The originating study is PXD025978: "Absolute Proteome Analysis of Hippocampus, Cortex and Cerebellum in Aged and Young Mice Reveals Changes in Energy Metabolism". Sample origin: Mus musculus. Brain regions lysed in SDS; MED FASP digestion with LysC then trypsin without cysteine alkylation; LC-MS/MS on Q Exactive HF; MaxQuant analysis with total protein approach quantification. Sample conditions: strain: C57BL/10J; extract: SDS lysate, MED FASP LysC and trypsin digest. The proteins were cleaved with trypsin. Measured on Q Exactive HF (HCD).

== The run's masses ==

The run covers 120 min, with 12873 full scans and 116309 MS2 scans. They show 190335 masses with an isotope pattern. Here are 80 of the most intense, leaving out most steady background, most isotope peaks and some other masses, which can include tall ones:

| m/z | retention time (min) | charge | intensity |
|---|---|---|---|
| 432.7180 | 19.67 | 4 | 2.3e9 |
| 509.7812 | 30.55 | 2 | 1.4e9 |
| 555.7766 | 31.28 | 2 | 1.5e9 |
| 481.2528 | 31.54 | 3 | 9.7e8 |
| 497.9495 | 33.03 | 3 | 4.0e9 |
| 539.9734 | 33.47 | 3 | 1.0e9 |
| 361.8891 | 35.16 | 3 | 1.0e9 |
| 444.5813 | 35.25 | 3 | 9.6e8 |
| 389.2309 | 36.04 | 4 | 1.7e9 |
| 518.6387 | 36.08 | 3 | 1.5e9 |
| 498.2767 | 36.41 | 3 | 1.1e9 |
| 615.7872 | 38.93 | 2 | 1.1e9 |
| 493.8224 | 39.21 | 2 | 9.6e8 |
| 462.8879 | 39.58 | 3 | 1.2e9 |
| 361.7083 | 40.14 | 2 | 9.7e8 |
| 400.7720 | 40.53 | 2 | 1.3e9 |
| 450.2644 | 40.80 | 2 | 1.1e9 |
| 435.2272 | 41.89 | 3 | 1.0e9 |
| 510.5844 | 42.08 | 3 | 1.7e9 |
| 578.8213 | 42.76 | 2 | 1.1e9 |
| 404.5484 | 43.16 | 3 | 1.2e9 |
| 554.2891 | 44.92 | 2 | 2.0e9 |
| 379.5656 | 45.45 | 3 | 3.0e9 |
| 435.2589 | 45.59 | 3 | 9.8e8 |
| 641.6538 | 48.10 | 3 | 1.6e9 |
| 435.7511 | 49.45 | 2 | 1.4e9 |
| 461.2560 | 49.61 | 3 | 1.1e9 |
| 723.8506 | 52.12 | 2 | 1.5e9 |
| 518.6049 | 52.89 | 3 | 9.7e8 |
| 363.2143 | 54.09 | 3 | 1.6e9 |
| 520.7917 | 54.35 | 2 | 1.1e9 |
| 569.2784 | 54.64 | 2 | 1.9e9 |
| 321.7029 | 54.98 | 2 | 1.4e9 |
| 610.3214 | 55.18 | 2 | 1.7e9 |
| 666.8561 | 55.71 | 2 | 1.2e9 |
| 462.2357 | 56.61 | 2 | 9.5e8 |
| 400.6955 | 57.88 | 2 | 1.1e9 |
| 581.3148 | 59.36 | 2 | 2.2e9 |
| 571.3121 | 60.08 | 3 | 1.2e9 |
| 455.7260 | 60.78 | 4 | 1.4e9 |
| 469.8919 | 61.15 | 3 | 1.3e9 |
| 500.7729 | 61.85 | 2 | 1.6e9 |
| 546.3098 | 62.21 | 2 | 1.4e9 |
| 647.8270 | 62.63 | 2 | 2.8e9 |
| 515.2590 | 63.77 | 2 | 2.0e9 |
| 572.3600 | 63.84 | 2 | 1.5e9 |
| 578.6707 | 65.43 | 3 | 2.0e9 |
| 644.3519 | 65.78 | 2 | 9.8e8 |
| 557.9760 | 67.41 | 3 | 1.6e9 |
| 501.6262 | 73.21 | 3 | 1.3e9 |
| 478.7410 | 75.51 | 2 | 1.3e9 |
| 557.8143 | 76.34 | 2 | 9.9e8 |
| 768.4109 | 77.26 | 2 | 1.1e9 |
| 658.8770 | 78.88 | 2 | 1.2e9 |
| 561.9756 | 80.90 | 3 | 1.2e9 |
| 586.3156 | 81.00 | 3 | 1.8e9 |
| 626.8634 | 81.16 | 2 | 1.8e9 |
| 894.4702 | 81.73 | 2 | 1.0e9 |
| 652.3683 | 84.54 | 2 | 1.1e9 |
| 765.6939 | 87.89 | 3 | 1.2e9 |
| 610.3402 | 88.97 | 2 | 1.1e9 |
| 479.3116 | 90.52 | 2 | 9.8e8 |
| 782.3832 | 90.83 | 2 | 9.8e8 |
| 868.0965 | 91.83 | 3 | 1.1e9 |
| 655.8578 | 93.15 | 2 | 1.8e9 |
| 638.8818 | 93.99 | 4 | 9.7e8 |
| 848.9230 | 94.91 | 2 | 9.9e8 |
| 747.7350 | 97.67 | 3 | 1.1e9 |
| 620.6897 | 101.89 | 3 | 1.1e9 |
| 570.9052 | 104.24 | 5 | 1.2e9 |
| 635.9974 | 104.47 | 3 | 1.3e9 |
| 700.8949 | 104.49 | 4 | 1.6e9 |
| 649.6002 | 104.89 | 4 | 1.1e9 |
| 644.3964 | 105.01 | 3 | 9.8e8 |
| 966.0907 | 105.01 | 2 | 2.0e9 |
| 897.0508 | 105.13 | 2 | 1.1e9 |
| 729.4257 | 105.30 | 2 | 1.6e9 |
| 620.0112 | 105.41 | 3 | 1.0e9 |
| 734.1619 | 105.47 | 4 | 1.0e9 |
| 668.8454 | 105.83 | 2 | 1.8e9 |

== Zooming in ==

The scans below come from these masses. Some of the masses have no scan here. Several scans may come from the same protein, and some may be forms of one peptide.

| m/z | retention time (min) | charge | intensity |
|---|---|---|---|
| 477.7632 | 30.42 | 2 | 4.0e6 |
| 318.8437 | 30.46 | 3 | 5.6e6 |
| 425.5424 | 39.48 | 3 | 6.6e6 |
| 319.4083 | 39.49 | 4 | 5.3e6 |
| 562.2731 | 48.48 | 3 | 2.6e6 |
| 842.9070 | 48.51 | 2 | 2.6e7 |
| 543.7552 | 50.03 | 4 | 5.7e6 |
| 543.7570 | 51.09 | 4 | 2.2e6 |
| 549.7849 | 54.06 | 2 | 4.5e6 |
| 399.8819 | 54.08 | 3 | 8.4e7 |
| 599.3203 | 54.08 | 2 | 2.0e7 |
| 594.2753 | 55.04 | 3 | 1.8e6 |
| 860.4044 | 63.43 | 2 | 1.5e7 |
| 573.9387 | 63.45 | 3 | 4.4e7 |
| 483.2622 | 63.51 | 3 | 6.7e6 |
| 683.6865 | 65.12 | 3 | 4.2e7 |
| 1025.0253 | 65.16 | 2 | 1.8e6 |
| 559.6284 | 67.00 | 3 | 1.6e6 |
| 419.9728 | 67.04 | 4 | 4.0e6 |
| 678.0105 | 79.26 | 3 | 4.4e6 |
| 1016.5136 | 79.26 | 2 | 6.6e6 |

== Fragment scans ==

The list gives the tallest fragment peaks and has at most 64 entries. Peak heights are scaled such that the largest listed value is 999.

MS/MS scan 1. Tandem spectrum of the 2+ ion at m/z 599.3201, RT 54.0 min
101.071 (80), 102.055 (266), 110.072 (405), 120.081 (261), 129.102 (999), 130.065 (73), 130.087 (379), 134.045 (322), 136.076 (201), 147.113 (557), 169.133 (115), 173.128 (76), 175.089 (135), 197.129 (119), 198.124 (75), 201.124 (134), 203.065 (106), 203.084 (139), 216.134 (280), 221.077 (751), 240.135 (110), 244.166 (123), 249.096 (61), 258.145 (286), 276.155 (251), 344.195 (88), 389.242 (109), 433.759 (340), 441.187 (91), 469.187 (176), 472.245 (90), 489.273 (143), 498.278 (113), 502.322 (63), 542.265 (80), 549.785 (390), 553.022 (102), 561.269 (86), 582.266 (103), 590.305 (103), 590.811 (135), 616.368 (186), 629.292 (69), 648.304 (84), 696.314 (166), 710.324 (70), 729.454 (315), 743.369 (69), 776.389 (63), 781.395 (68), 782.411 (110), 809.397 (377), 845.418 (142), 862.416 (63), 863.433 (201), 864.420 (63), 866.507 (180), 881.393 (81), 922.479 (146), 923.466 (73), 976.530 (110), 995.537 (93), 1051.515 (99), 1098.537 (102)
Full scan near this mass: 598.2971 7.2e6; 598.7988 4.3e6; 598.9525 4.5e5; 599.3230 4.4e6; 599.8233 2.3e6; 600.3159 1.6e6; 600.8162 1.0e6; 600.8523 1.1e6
Peak identities:
147.113	y1
276.155	y2
389.242	y3
502.322	y4
616.368	y5
729.454	y6
866.507	y7
433.759	y7(2+)
995.537	y8
498.278	y8(2+)
549.785	y9(2+)
203.084	b2
469.187	b4
582.266	b5
696.314	b6
809.397	b7
922.479	b8
1051.515	b9
129.102	y1-H2O
130.087	y1-NH3
258.145	y2-H2O
489.273	y8-H2O(2+)
175.089	a2
590.305	precursor-H2O(2+)
590.811	precursor-NH3(2+)
102.055	Imm-E
110.072	Imm-H
ID: VCEHLNLLEK
Match probability: 0.99
Protein: Band 4.1-like protein 3 (Epb41l3, Q9WV92) (or a close relative)

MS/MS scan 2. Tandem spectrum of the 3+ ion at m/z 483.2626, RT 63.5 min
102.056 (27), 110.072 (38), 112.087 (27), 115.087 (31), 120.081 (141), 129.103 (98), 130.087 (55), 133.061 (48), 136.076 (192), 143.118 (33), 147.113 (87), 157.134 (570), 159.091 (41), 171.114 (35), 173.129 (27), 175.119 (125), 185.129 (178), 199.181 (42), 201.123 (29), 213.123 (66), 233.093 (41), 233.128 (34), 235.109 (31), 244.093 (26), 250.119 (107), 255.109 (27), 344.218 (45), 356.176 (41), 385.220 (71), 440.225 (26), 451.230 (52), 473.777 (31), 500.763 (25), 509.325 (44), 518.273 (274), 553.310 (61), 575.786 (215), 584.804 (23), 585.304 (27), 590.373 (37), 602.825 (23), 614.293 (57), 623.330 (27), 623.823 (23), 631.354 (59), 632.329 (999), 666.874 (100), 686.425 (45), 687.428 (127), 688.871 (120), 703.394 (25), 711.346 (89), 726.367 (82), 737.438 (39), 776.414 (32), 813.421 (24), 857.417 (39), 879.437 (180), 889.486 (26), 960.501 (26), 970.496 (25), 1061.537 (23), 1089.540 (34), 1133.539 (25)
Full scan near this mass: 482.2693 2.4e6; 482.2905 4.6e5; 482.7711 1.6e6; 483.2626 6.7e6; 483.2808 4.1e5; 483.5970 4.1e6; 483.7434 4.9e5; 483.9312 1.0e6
Peak identities:
175.119	y1
451.230	y3
614.293	y4
711.346	y5
356.176	y5(2+)
879.437	y7
440.225	y7(2+)
518.273	y8(2+)
575.786	y9(2+)
632.329	y10(2+)
688.871	y11(2+)
185.129	b2
737.438	b7
1133.539	y9-NH3
157.134	a2
385.220	int. IDR
102.056	Imm-E
112.087	Imm-R-NH3
120.081	Imm-F
136.076	Imm-Y
ID: ALIDRPAPYFER
Match probability: 0.99
Protein: Band 4.1-like protein 3 (Epb41l3, Q9WV92)

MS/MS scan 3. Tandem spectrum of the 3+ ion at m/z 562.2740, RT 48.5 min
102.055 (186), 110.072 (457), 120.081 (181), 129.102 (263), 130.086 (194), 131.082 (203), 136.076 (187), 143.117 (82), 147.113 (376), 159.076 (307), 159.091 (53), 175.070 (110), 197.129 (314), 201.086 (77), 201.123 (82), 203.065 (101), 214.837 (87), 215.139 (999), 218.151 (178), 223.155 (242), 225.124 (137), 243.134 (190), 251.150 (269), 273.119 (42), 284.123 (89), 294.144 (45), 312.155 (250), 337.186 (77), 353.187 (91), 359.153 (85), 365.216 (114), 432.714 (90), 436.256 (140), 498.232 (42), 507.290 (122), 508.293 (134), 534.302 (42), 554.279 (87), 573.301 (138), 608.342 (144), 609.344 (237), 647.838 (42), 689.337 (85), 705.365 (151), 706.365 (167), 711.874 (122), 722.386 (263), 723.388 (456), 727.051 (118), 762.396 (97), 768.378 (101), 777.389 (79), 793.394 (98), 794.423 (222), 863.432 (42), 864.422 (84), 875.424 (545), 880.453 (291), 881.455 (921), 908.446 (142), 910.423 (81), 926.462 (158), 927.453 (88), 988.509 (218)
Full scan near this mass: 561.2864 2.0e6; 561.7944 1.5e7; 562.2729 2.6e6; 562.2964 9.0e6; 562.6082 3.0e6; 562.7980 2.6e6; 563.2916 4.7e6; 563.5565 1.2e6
Peak identities:
147.113	y1
768.378	y7
926.462	y9
203.065	b2
129.102	y1-H2O
130.086	y1-NH3
908.446	y9-H2O
284.123	b3-H2O
175.070	a2
102.055	Imm-E
136.076	Imm-Y
ID: DSVSAAEVGTGQYATTK
Match probability: 0.90
Protein: Band 4.1-like protein 3 (Epb41l3, Q9WV92)

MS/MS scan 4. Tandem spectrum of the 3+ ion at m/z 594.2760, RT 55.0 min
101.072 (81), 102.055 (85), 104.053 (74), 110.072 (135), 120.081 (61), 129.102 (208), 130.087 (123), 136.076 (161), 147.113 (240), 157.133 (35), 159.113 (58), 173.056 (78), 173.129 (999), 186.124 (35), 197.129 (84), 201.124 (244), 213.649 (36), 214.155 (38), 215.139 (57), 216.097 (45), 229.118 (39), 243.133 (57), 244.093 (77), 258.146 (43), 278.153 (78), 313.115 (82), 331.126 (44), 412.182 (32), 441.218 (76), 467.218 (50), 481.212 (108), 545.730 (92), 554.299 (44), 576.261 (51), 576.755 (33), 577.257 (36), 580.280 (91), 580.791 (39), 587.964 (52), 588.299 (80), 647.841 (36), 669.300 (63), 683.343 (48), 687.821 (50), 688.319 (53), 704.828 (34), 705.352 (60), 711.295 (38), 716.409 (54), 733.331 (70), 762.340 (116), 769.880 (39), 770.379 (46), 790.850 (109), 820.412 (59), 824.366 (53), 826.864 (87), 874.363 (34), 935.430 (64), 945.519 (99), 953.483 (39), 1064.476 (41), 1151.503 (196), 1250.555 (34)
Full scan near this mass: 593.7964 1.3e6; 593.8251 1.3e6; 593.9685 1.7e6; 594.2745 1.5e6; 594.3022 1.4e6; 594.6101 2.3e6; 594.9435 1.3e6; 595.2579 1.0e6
Peak identities:
147.113	y1
278.153	y2
441.218	y3
554.299	y4
683.343	y5
820.412	y6
935.430	y7
1064.476	y8
1151.503	y9
576.261	y9(2+)
1250.555	y10
669.300	y11(2+)
704.828	y12(2+)
733.331	y13(2+)
790.850	y14(2+)
201.124	b2
129.102	y1-H2O
130.087	y1-NH3
173.129	a2
173.056	int. DG
215.139	int. EI-CO
216.097	int. GAS
229.118	int. LD
243.133	int. EI
244.093	int. DGA
258.146	int. ASV
331.126	int. DGAS
102.055	Imm-E
104.053	Imm-M
110.072	Imm-H
136.076	Imm-Y
ID: SLDGASVSEN[+0.9840]HEIYMK
Match probability: 0.99
Protein: Band 4.1-like protein 3 (Epb41l3, Q9WV92)

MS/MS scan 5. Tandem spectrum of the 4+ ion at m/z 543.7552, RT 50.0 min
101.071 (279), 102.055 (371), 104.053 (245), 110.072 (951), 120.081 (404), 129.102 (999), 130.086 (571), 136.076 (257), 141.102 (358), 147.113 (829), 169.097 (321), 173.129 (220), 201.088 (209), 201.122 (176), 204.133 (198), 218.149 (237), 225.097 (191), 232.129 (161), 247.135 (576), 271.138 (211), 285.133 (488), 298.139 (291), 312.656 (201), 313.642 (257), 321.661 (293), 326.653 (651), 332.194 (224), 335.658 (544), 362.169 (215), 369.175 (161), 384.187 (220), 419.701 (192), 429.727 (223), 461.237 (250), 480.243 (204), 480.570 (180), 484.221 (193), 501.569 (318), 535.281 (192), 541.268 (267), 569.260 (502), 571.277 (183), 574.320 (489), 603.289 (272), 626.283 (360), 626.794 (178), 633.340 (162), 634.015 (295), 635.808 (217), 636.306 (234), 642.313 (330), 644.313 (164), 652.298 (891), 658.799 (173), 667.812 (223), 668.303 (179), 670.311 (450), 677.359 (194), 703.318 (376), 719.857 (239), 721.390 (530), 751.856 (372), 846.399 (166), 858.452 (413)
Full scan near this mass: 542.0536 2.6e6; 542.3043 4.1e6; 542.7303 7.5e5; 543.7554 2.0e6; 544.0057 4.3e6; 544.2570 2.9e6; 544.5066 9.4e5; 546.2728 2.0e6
Peak identities:
147.113	y1
218.149	y2
332.194	y3
461.237	y4
574.320	y5
721.390	y6
858.452	y7
429.727	y7(2+)
603.289	y10(2+)
667.812	y11(2+)
703.318	y12(2+)
751.856	y13(2+)
501.569	y13(3+)
225.097	b2
569.260	b5
285.133	b5(2+)
670.311	b6
335.658	b6(2+)
384.187	b7(2+)
419.701	b8(2+)
484.221	b9(2+)
652.298	b17(3+)
129.102	y1-H2O
130.086	y1-NH3
201.122	y2-NH3
635.808	y11-CH4SO(2+)
658.799	y11-H2O(2+)
719.857	y13-CH4SO(2+)
326.653	b6-H2O(2+)
541.268	a5
642.313	a6
141.102	int. PA-CO
169.097	int. PA
201.088	int. AE
298.139	int. PAE
369.175	int. PAEA
102.055	Imm-E
104.053	Imm-M
110.072	Imm-H
120.081	Imm-F
636.306	y11-CH4SO(2+) iso1
ID: SHRGMTPAEAEM[+15.9949]HFLENAK
Match probability: 0.99
Protein: Band 4.1-like protein 3 (Epb41l3, Q9WV92)

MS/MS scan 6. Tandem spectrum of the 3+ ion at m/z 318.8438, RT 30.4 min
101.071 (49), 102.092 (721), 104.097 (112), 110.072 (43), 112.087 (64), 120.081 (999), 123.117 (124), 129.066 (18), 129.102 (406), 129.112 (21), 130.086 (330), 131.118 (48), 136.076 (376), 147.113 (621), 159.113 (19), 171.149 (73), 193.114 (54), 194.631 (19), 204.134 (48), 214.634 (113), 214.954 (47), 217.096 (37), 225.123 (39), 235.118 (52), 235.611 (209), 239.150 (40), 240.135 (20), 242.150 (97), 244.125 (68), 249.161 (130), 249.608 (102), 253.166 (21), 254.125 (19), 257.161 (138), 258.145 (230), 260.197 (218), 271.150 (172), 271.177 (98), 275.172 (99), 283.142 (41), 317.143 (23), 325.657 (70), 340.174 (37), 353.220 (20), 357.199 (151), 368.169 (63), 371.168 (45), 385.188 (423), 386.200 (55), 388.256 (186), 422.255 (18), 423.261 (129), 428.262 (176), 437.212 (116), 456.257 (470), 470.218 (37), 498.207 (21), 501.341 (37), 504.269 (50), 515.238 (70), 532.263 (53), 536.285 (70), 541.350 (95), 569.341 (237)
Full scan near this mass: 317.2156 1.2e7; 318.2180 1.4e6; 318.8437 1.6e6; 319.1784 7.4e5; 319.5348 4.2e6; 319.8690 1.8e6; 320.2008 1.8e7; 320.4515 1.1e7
Peak identities:
147.113	y1
260.197	y2
423.261	y3
271.150	b2
385.188	b3
532.263	b4
129.102	y1-H2O
130.086	y1-NH3
254.125	b2-NH3
368.169	b3-NH3
515.238	b4-NH3
129.112	a1
357.199	a3
504.269	a4
112.087	Imm-R-NH3
120.081	Imm-F
136.076	Imm-Y
ID: RNNFYIK
Match probability: 0.98
Protein: Band 4.1-like protein 3 (Epb41l3, Q9WV92)

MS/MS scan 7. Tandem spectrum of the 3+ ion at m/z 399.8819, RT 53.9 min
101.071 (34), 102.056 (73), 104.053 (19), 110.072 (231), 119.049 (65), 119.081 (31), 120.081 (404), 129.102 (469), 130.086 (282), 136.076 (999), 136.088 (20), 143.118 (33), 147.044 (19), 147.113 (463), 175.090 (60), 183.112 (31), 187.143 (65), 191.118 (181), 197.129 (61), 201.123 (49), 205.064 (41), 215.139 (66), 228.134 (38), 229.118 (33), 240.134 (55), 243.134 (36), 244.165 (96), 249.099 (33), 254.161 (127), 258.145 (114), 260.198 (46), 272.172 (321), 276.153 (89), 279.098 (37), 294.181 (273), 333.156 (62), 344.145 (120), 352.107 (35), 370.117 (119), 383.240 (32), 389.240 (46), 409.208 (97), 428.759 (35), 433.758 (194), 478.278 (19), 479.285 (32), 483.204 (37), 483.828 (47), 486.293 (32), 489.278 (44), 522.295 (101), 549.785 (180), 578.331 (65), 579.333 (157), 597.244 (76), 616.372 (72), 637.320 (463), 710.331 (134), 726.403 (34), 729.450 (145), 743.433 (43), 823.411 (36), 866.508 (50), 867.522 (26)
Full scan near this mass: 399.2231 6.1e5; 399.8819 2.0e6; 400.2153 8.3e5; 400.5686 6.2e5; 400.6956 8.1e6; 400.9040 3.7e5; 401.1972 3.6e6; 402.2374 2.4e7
Same neutral mass as scan 1, in a different charge state and at about the same time. Shared peaks include that scan's y1, y2, y3, y5, y6, y7, y7(2+) and y9(2+).
Peak identities:
147.113	y1
276.153	y2
389.240	y3
616.372	y5
729.450	y6
866.508	y7
433.758	y7(2+)
549.785	y9(2+)
129.102	y1-H2O
130.086	y1-NH3
258.145	y2-H2O
489.278	y8-H2O(2+)
175.090	a2
352.107	int. CEH-H2O
370.117	int. CEH
478.278	int. HLNL
483.204	int. CEHL
102.056	Imm-E
110.072	Imm-H
ID: VCEHLNLLEK
Match probability: 0.99
Protein: Band 4.1-like protein 3 (Epb41l3, Q9WV92) (or a close relative)

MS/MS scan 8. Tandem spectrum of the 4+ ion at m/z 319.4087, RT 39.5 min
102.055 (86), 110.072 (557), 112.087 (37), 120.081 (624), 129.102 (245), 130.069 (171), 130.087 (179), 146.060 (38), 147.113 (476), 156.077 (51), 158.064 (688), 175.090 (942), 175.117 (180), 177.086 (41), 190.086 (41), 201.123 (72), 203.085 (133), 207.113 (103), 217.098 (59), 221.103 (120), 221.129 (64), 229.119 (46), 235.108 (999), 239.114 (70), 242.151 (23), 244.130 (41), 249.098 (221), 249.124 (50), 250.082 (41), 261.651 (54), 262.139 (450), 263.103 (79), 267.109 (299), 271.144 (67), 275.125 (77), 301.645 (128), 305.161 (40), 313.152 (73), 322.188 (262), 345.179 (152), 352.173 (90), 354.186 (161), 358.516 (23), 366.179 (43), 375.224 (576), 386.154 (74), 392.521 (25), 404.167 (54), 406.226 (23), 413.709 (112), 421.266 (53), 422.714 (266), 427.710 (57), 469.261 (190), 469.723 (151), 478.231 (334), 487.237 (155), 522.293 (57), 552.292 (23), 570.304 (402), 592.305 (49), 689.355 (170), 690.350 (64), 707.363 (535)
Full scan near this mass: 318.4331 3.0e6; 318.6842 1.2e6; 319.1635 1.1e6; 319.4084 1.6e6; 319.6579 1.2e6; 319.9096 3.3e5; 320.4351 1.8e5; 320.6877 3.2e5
Peak identities:
175.117	y1
322.188	y2
469.261	y3
570.304	y4
707.363	y5
354.186	y5(2+)
422.714	y6(2+)
487.237	y7(2+)
392.521	y9(3+)
203.085	b2
305.161	y2-NH3
552.292	y4-H2O
689.355	y5-H2O
345.179	y5-H2O(2+)
413.709	y6-H2O(2+)
478.231	y7-H2O(2+)
175.090	a2
201.123	int. VE-CO
221.103	int. HT-H2O
221.129	int. TF-CO
229.119	int. VE
239.114	int. HT
249.098	int. EH-H2O
249.124	int. TF
267.109	int. EH
275.125	int. HH
366.179	int. VEH
404.167	int. EHH
102.055	Imm-E
110.072	Imm-H
112.087	Imm-R-NH3
120.081	Imm-F
ID: VCVEHHTFFR
Match probability: 0.99
Protein: Band 4.1-like protein 3 (Epb41l3, Q9WV92) (or a close relative)

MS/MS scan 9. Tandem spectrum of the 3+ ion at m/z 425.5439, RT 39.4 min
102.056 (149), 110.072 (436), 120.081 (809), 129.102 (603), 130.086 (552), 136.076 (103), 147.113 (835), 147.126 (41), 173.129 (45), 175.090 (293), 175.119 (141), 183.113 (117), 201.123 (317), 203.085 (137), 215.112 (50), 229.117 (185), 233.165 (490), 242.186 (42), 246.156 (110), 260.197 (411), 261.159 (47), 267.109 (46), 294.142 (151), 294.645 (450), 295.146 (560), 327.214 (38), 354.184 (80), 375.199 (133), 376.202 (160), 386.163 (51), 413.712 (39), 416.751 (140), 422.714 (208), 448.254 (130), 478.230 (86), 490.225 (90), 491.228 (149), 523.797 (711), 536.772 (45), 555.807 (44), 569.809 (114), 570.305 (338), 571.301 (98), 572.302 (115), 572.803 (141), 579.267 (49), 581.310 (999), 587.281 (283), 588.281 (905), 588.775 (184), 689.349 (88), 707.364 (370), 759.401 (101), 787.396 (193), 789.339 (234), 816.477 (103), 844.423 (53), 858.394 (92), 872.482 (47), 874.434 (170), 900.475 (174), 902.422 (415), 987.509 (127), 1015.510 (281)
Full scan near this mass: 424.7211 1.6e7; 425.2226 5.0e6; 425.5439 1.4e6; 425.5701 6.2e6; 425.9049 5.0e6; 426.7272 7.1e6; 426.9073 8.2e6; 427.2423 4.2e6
The same neutral mass as scan 8, in a different charge state and at about the same time. The peaks in common include that scan's b2, y1, y4, y5, y5(2+) and y6(2+).
Peak identities:
175.119	y1
570.305	y4
707.364	y5
354.184	y5(2+)
844.423	y6
422.714	y6(2+)
536.772	y8(2+)
588.281	y9(2+)
203.085	b2
689.349	y5-H2O
413.712	y6-H2O(2+)
478.230	y7-H2O(2+)
579.267	y9-H2O(2+)
175.090	a2
102.056	Imm-E
110.072	Imm-H
120.081	Imm-F
ID: VCVEHHTFFR
Match probability: 0.99
Protein: Band 4.1-like protein 3 (Epb41l3, Q9WV92) (or a close relative)

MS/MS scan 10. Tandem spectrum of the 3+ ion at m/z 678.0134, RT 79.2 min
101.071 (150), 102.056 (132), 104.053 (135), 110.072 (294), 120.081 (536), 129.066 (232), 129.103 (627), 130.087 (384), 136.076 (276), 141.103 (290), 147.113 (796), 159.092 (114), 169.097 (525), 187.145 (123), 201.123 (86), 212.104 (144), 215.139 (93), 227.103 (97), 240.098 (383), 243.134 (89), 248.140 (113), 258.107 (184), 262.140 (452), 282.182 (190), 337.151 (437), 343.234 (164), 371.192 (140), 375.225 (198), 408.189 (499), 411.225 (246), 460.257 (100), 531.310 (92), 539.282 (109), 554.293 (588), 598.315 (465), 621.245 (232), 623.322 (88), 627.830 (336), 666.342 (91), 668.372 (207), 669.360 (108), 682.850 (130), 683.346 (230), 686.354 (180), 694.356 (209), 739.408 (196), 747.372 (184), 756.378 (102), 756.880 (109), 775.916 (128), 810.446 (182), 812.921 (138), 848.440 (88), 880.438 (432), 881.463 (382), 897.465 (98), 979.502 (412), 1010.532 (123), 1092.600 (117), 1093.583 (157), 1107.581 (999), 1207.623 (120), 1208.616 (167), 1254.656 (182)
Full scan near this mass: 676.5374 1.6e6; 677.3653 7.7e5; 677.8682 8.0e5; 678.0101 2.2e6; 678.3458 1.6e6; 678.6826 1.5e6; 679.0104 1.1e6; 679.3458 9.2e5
Peak identities:
147.113	y1
343.234	y3
531.310	y5
668.372	y6
739.408	y7
810.446	y8
1010.532	y10
1107.581	y11
554.293	y11(2+)
1254.656	y12
627.830	y12(2+)
756.378	y14(2+)
812.921	y15(2+)
848.440	y16(2+)
598.315	y17(3+)
240.098	b2
337.151	b3
408.189	b4
129.103	y1-H2O
130.087	y1-NH3
682.850	y13-H2O(2+)
683.346	y13-NH3(2+)
747.372	y14-H2O(2+)
212.104	a2
141.103	int. PA-CO
169.097	int. PA
215.139	int. LE-CO
227.103	int. PE
243.134	int. LE
258.107	int. EQ
282.182	int. PAL
371.192	int. LEQ
411.225	int. PALE
539.282	int. PALEQ
686.354	int. PALEQF
101.071	Imm-Q
102.056	Imm-E
110.072	Imm-H
120.081	Imm-F
756.880	y14(2+) iso1
ID: [-17.0265]-QQPALEQFPEAAAHSTPVK
Match probability: 0.99
Protein: Band 4.1-like protein 3 (Epb41l3, Q9WV92)

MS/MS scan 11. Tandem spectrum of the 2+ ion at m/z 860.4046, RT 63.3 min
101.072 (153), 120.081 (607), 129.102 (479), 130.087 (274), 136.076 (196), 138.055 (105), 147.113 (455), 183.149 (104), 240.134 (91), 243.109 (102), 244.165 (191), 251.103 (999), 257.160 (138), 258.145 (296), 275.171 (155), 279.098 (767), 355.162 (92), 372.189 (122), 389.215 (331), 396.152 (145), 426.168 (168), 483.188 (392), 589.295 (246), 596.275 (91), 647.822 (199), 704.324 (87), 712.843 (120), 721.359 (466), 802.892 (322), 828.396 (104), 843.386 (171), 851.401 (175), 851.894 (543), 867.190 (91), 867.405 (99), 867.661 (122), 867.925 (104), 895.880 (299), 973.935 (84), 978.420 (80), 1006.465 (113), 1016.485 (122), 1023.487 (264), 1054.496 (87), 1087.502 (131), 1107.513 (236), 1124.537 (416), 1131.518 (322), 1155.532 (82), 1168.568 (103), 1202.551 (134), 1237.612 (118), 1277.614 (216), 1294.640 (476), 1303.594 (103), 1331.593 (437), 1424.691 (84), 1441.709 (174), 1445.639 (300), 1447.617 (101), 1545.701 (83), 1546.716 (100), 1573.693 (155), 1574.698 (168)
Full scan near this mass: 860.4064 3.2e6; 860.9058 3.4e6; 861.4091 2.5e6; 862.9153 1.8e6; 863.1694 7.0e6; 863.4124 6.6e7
Peak identities:
147.113	y1
275.171	y2
389.215	y3
589.295	y5
704.324	y6
1023.487	y8
1124.537	y9
1237.612	y10
1294.640	y11
647.822	y11(2+)
1441.709	y12
721.359	y12(2+)
802.892	y13(2+)
279.098	b2
426.168	b3
483.188	b4
596.275	b5
1016.485	b8
1131.518	b9
1202.551	b10
1331.593	b11
1445.639	b12
1573.693	b13
129.102	y1-H2O
130.087	y1-NH3
257.160	y2-H2O
258.145	y2-NH3
372.189	y3-NH3
1006.465	y8-NH3
1107.513	y9-NH3
1277.614	y11-NH3
1424.691	y12-NH3
712.843	y12-NH3(2+)
251.103	a2
1303.594	a11
1545.701	a13
851.401	precursor-H2O(2+)
851.894	precursor-NH3(2+)
243.109	int. NQ
101.072	Imm-Q
120.081	Imm-F
136.076	Imm-Y
1546.716	a13 iso1
1574.698	b13 iso1
ID: DYFGLTYRDAENQK
Match probability: 0.99
Protein: Band 4.1-like protein 3 (Epb41l3, Q9WV92)

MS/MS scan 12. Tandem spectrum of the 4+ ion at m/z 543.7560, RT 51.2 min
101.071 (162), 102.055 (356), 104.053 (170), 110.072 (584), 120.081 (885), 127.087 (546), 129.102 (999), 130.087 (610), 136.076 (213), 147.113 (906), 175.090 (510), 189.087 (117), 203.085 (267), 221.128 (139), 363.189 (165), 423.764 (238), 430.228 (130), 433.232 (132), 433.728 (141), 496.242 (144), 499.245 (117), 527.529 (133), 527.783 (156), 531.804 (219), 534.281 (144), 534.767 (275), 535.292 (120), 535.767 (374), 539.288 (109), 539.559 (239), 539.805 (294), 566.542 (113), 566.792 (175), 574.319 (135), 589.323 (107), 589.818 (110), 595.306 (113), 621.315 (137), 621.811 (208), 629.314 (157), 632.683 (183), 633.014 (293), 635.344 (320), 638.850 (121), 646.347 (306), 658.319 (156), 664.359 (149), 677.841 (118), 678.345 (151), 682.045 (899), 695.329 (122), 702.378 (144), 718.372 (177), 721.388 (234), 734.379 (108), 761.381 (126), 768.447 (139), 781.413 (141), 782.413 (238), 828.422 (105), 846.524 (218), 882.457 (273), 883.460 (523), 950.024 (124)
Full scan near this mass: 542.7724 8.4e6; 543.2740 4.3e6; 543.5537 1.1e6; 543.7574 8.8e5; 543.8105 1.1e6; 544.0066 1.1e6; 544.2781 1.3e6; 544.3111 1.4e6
The same precursor as scan 5. A modification may sit on another residue here, which would move the fragments between the two sites. Recurring here: scan 5's y1, y5 and y6.
Peak identities:
147.113	y1
574.319	y5
721.388	y6
695.329	y12(2+)
496.242	y13(3+)
129.102	y1-H2O
130.087	y1-NH3
363.189	b3-H2O
102.055	Imm-E
104.053	Imm-M
110.072	Imm-H
120.081	Imm-F
ID: SHRGM[+15.9949]TPAEAEMHFLENAK
Match probability: 0.80
Next best: SHRGMTPAEAEM[+15.9949]HFLENAK (0.10)
The fragments leave the site open.
Protein: Band 4.1-like protein 3 (Epb41l3, Q9WV92)

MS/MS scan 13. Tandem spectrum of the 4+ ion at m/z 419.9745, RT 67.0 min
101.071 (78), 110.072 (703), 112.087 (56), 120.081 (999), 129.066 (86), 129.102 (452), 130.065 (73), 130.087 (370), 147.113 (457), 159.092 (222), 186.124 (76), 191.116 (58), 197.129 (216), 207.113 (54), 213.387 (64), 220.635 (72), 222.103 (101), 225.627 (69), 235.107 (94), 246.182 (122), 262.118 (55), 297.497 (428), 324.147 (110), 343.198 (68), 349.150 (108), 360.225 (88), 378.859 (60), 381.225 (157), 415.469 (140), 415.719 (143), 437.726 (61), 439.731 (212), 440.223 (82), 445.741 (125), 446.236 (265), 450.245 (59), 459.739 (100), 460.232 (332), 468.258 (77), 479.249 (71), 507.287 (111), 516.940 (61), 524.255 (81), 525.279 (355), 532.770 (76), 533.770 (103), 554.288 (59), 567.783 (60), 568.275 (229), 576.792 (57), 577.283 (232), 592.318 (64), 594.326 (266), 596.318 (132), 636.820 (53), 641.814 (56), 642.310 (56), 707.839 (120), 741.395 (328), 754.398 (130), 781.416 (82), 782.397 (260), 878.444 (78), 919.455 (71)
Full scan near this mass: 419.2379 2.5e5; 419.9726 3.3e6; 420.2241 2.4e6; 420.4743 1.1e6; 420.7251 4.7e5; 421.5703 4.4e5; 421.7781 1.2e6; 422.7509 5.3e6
Peak identities:
147.113	y1
246.182	y2
360.225	y3
594.326	y5
741.395	y6
439.731	y7(2+)
532.770	y8(2+)
479.249	y12(3+)
516.940	y13(3+)
129.102	y1-H2O
130.087	y1-NH3
343.198	y3-NH3
524.255	y8-NH3(2+)
381.225	b3-NH3
191.116	b3-NH3(2+)
468.258	b4-NH3
525.279	b5-NH3
596.318	b6-NH3
781.416	b7-H2O
782.397	b7-NH3
919.455	b8-NH3
459.739	b8-H2O(2+)
460.232	b8-NH3(2+)
533.770	b9-NH3(2+)
576.792	b10-H2O(2+)
577.283	b10-NH3(2+)
707.839	b12-NH3(2+)
101.071	a1
415.469	precursor-H2O(4+)
415.719	precursor-NH3(4+)
129.066	int. GA
207.113	int. FS-CO
235.107	int. FS
262.118	int. FN
324.147	int. WH
349.150	int. SFN
110.072	Imm-H
112.087	Imm-R-NH3
120.081	Imm-F
159.092	Imm-W
ID: QIRSGAWHFSFNVK
Match probability: 0.99
Protein: Band 4.1-like protein 3 (Epb41l3, Q9WV92)

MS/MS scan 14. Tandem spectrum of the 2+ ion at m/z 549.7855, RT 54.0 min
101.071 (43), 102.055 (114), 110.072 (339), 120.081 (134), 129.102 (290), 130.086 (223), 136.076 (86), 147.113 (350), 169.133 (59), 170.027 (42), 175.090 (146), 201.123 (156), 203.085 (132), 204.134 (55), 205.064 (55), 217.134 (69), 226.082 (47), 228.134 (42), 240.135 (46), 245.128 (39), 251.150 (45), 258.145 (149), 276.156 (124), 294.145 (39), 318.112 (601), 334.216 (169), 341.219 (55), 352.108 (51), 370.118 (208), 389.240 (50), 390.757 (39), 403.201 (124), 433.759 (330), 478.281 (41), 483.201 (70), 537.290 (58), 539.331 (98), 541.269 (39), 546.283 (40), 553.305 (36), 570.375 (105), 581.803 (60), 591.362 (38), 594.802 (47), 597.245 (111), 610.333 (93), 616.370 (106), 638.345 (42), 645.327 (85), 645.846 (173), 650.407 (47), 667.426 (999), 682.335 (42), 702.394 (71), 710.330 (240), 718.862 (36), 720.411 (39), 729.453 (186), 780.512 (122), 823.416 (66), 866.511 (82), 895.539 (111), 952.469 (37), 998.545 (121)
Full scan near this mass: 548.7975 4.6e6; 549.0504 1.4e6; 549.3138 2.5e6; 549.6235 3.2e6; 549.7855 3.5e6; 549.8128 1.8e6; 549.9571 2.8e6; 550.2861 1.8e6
Against scan 7, this peptide measures about 99.07 Da lighter. The two peak together, so the shorter may have broken off the longer in the ion source. Recurring here: that scan's y1, y2, y3, y5, y6, y7 and y7(2+).
Peak identities:
147.113	y1
276.156	y2
389.240	y3
616.370	y5
729.453	y6
866.511	y7
433.759	y7(2+)
370.118	b3
483.201	b4
597.245	b5
710.330	b6
823.416	b7
952.469	b8
129.102	y1-H2O
130.086	y1-NH3
258.145	y2-H2O
352.108	b3-H2O
403.201	b7-H2O(2+)
205.064	a2
682.335	a6
541.269	precursor-NH3(2+)
341.219	int. LNL
478.281	int. HLNL
102.055	Imm-E
110.072	Imm-H
ID: CEHLNLLEK
Match probability: 0.99
Protein: Band 4.1-like protein 3 (Epb41l3, Q9WV92) (or a close relative)

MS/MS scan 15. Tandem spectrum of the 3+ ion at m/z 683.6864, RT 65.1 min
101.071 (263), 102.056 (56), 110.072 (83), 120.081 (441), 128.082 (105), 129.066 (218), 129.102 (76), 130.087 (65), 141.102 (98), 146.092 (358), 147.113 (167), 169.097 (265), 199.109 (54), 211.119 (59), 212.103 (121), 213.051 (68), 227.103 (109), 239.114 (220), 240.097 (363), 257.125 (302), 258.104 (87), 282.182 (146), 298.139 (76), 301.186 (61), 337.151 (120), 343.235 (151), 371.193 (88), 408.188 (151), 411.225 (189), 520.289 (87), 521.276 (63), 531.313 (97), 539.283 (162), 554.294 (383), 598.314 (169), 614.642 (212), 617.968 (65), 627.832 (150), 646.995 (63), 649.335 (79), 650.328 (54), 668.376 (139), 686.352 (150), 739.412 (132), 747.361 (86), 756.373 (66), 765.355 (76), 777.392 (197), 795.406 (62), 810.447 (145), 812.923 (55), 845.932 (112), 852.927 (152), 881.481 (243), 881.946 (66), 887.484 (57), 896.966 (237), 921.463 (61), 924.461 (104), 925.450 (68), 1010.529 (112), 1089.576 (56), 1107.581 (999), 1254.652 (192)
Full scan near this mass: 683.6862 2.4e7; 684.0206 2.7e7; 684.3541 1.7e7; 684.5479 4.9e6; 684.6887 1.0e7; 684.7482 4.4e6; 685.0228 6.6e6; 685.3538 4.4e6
Against scan 10, this peptide measures about 17.02 Da heavier. The peaks in common include that scan's y10, y11, y11(2+), y12, y12(2+), y14(2+), y15(2+) and y17(3+). Shifted by that mass: scan 10's b2 to 257.125.
Peak identities:
147.113	y1
343.235	y3
531.313	y5
668.376	y6
739.412	y7
810.447	y8
881.481	y9
1010.529	y10
1107.581	y11
554.294	y11(2+)
1254.652	y12
627.832	y12(2+)
756.373	y14(2+)
812.923	y15(2+)
896.966	y17(2+)
598.314	y17(3+)
257.125	b2
795.406	b7
129.102	y1-H2O
130.087	y1-NH3
1089.576	y11-H2O
239.114	b2-H2O
240.097	b2-NH3
337.151	b3-NH3
408.188	b4-NH3
520.289	b5-H2O
521.276	b5-NH3
649.335	b6-H2O
777.392	b7-H2O
924.461	b8-H2O
925.450	b8-NH3
101.071	a1
141.102	int. PA-CO
169.097	int. PA
199.109	int. TP
227.103	int. PE
282.182	int. PAL
298.139	int. PEA
371.193	int. LEQ
411.225	int. PALE
539.283	int. PALEQ
686.352	int. PALEQF
102.056	Imm-E
110.072	Imm-H
120.081	Imm-F
ID: QQPALEQFPEAAAHSTPVK
Match probability: 0.99
Protein: Band 4.1-like protein 3 (Epb41l3, Q9WV92)

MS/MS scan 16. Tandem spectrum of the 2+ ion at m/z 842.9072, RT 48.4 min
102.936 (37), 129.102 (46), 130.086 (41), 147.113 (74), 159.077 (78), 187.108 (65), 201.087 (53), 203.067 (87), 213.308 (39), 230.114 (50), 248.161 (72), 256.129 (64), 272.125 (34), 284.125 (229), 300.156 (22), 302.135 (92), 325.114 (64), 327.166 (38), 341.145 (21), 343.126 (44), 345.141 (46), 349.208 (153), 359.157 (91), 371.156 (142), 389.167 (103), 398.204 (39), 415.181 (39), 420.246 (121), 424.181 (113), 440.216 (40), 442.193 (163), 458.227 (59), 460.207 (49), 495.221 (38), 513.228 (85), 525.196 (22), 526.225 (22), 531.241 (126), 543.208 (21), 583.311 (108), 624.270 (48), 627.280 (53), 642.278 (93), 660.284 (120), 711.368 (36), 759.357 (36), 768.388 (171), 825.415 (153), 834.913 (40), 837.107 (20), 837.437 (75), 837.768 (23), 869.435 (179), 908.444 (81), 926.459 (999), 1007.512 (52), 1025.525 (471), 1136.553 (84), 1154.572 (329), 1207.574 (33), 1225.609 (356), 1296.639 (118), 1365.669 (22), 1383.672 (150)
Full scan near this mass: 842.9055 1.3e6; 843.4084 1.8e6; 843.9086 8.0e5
Same neutral mass as scan 3, at another charge and at about the same time. The peaks in common include that scan's b2, y1, y7 and y9.
Peak identities:
147.113	y1
248.161	y2
349.208	y3
420.246	y4
583.311	y5
711.368	y6
768.388	y7
869.435	y8
926.459	y9
1025.525	y10
1154.572	y11
1225.609	y12
1296.639	y13
1383.672	y14
203.067	b2
302.135	b3
389.167	b4
460.207	b5
531.241	b6
660.284	b7
759.357	b8
129.102	y1-H2O
130.086	y1-NH3
908.444	y9-H2O
1007.512	y10-H2O
1136.553	y11-H2O
1365.669	y14-H2O
284.125	b3-H2O
371.156	b4-H2O
442.193	b5-H2O
513.228	b6-H2O
642.278	b7-H2O
159.077	int. SA
187.108	int. SV
201.087	int. AE
230.114	int. SAA
272.125	int. AAE
300.156	int. AEV
359.157	int. SAAE
ID: DSVSAAEVGTGQYATTK
Match probability: 0.99
Protein: Band 4.1-like protein 3 (Epb41l3, Q9WV92)

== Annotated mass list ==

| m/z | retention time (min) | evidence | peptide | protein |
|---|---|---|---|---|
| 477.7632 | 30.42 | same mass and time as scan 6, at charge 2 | RNNFYIK | Epb41l3 |
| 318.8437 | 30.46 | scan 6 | RNNFYIK | Epb41l3 |
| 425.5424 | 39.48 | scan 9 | VCVEHHTFFR | Epb41l3 (or a close relative) |
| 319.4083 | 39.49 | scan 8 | VCVEHHTFFR | Epb41l3 (or a close relative) |
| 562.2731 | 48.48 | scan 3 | DSVSAAEVGTGQYATTK | Epb41l3 |
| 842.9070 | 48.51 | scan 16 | DSVSAAEVGTGQYATTK | Epb41l3 |
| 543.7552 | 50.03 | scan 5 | SHRGMTPAEAEM[+15.9949]HFLENAK | Epb41l3 |
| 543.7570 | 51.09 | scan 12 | SHRGM[+15.9949]TPAEAEMHFLENAK (site uncertain) | Epb41l3 |
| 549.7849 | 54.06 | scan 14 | CEHLNLLEK | Epb41l3 (or a close relative) |
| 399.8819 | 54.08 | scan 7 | VCEHLNLLEK | Epb41l3 (or a close relative) |
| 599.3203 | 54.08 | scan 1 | VCEHLNLLEK | Epb41l3 (or a close relative) |
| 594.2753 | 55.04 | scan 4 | SLDGASVSEN[+0.9840]HEIYMK | Epb41l3 |
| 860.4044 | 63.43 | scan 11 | DYFGLTYRDAENQK | Epb41l3 |
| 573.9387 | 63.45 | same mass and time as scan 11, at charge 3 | DYFGLTYRDAENQK | Epb41l3 |
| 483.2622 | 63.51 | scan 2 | ALIDRPAPYFER | Epb41l3 |
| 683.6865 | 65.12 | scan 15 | QQPALEQFPEAAAHSTPVK | Epb41l3 |
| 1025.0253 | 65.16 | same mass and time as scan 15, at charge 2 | QQPALEQFPEAAAHSTPVK | Epb41l3 |
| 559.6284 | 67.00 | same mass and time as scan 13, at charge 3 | QIRSGAWHFSFNVK | Epb41l3 |
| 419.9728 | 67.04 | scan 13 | QIRSGAWHFSFNVK | Epb41l3 |
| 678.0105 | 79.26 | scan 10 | [-17.0265]-QQPALEQFPEAAAHSTPVK | Epb41l3 |
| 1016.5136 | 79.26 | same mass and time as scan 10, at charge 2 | [-17.0265]-QQPALEQFPEAAAHSTPVK | Epb41l3 |

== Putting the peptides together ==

- Scans 1, 2, 3, 4, 5, 6, 7, 8, 9, 10, 11, 12, 13, 14, 15 and 16: 11 peptides of Band 4.1-like protein 3 (Epb41l3, Q9WV92). These scans cover residues 49-67, 147-170, 182-195, 281-299, 352-358, 387-396, 429-440 and 451-483 of its 929 residues. 3 of the peptides could also come from a close relative.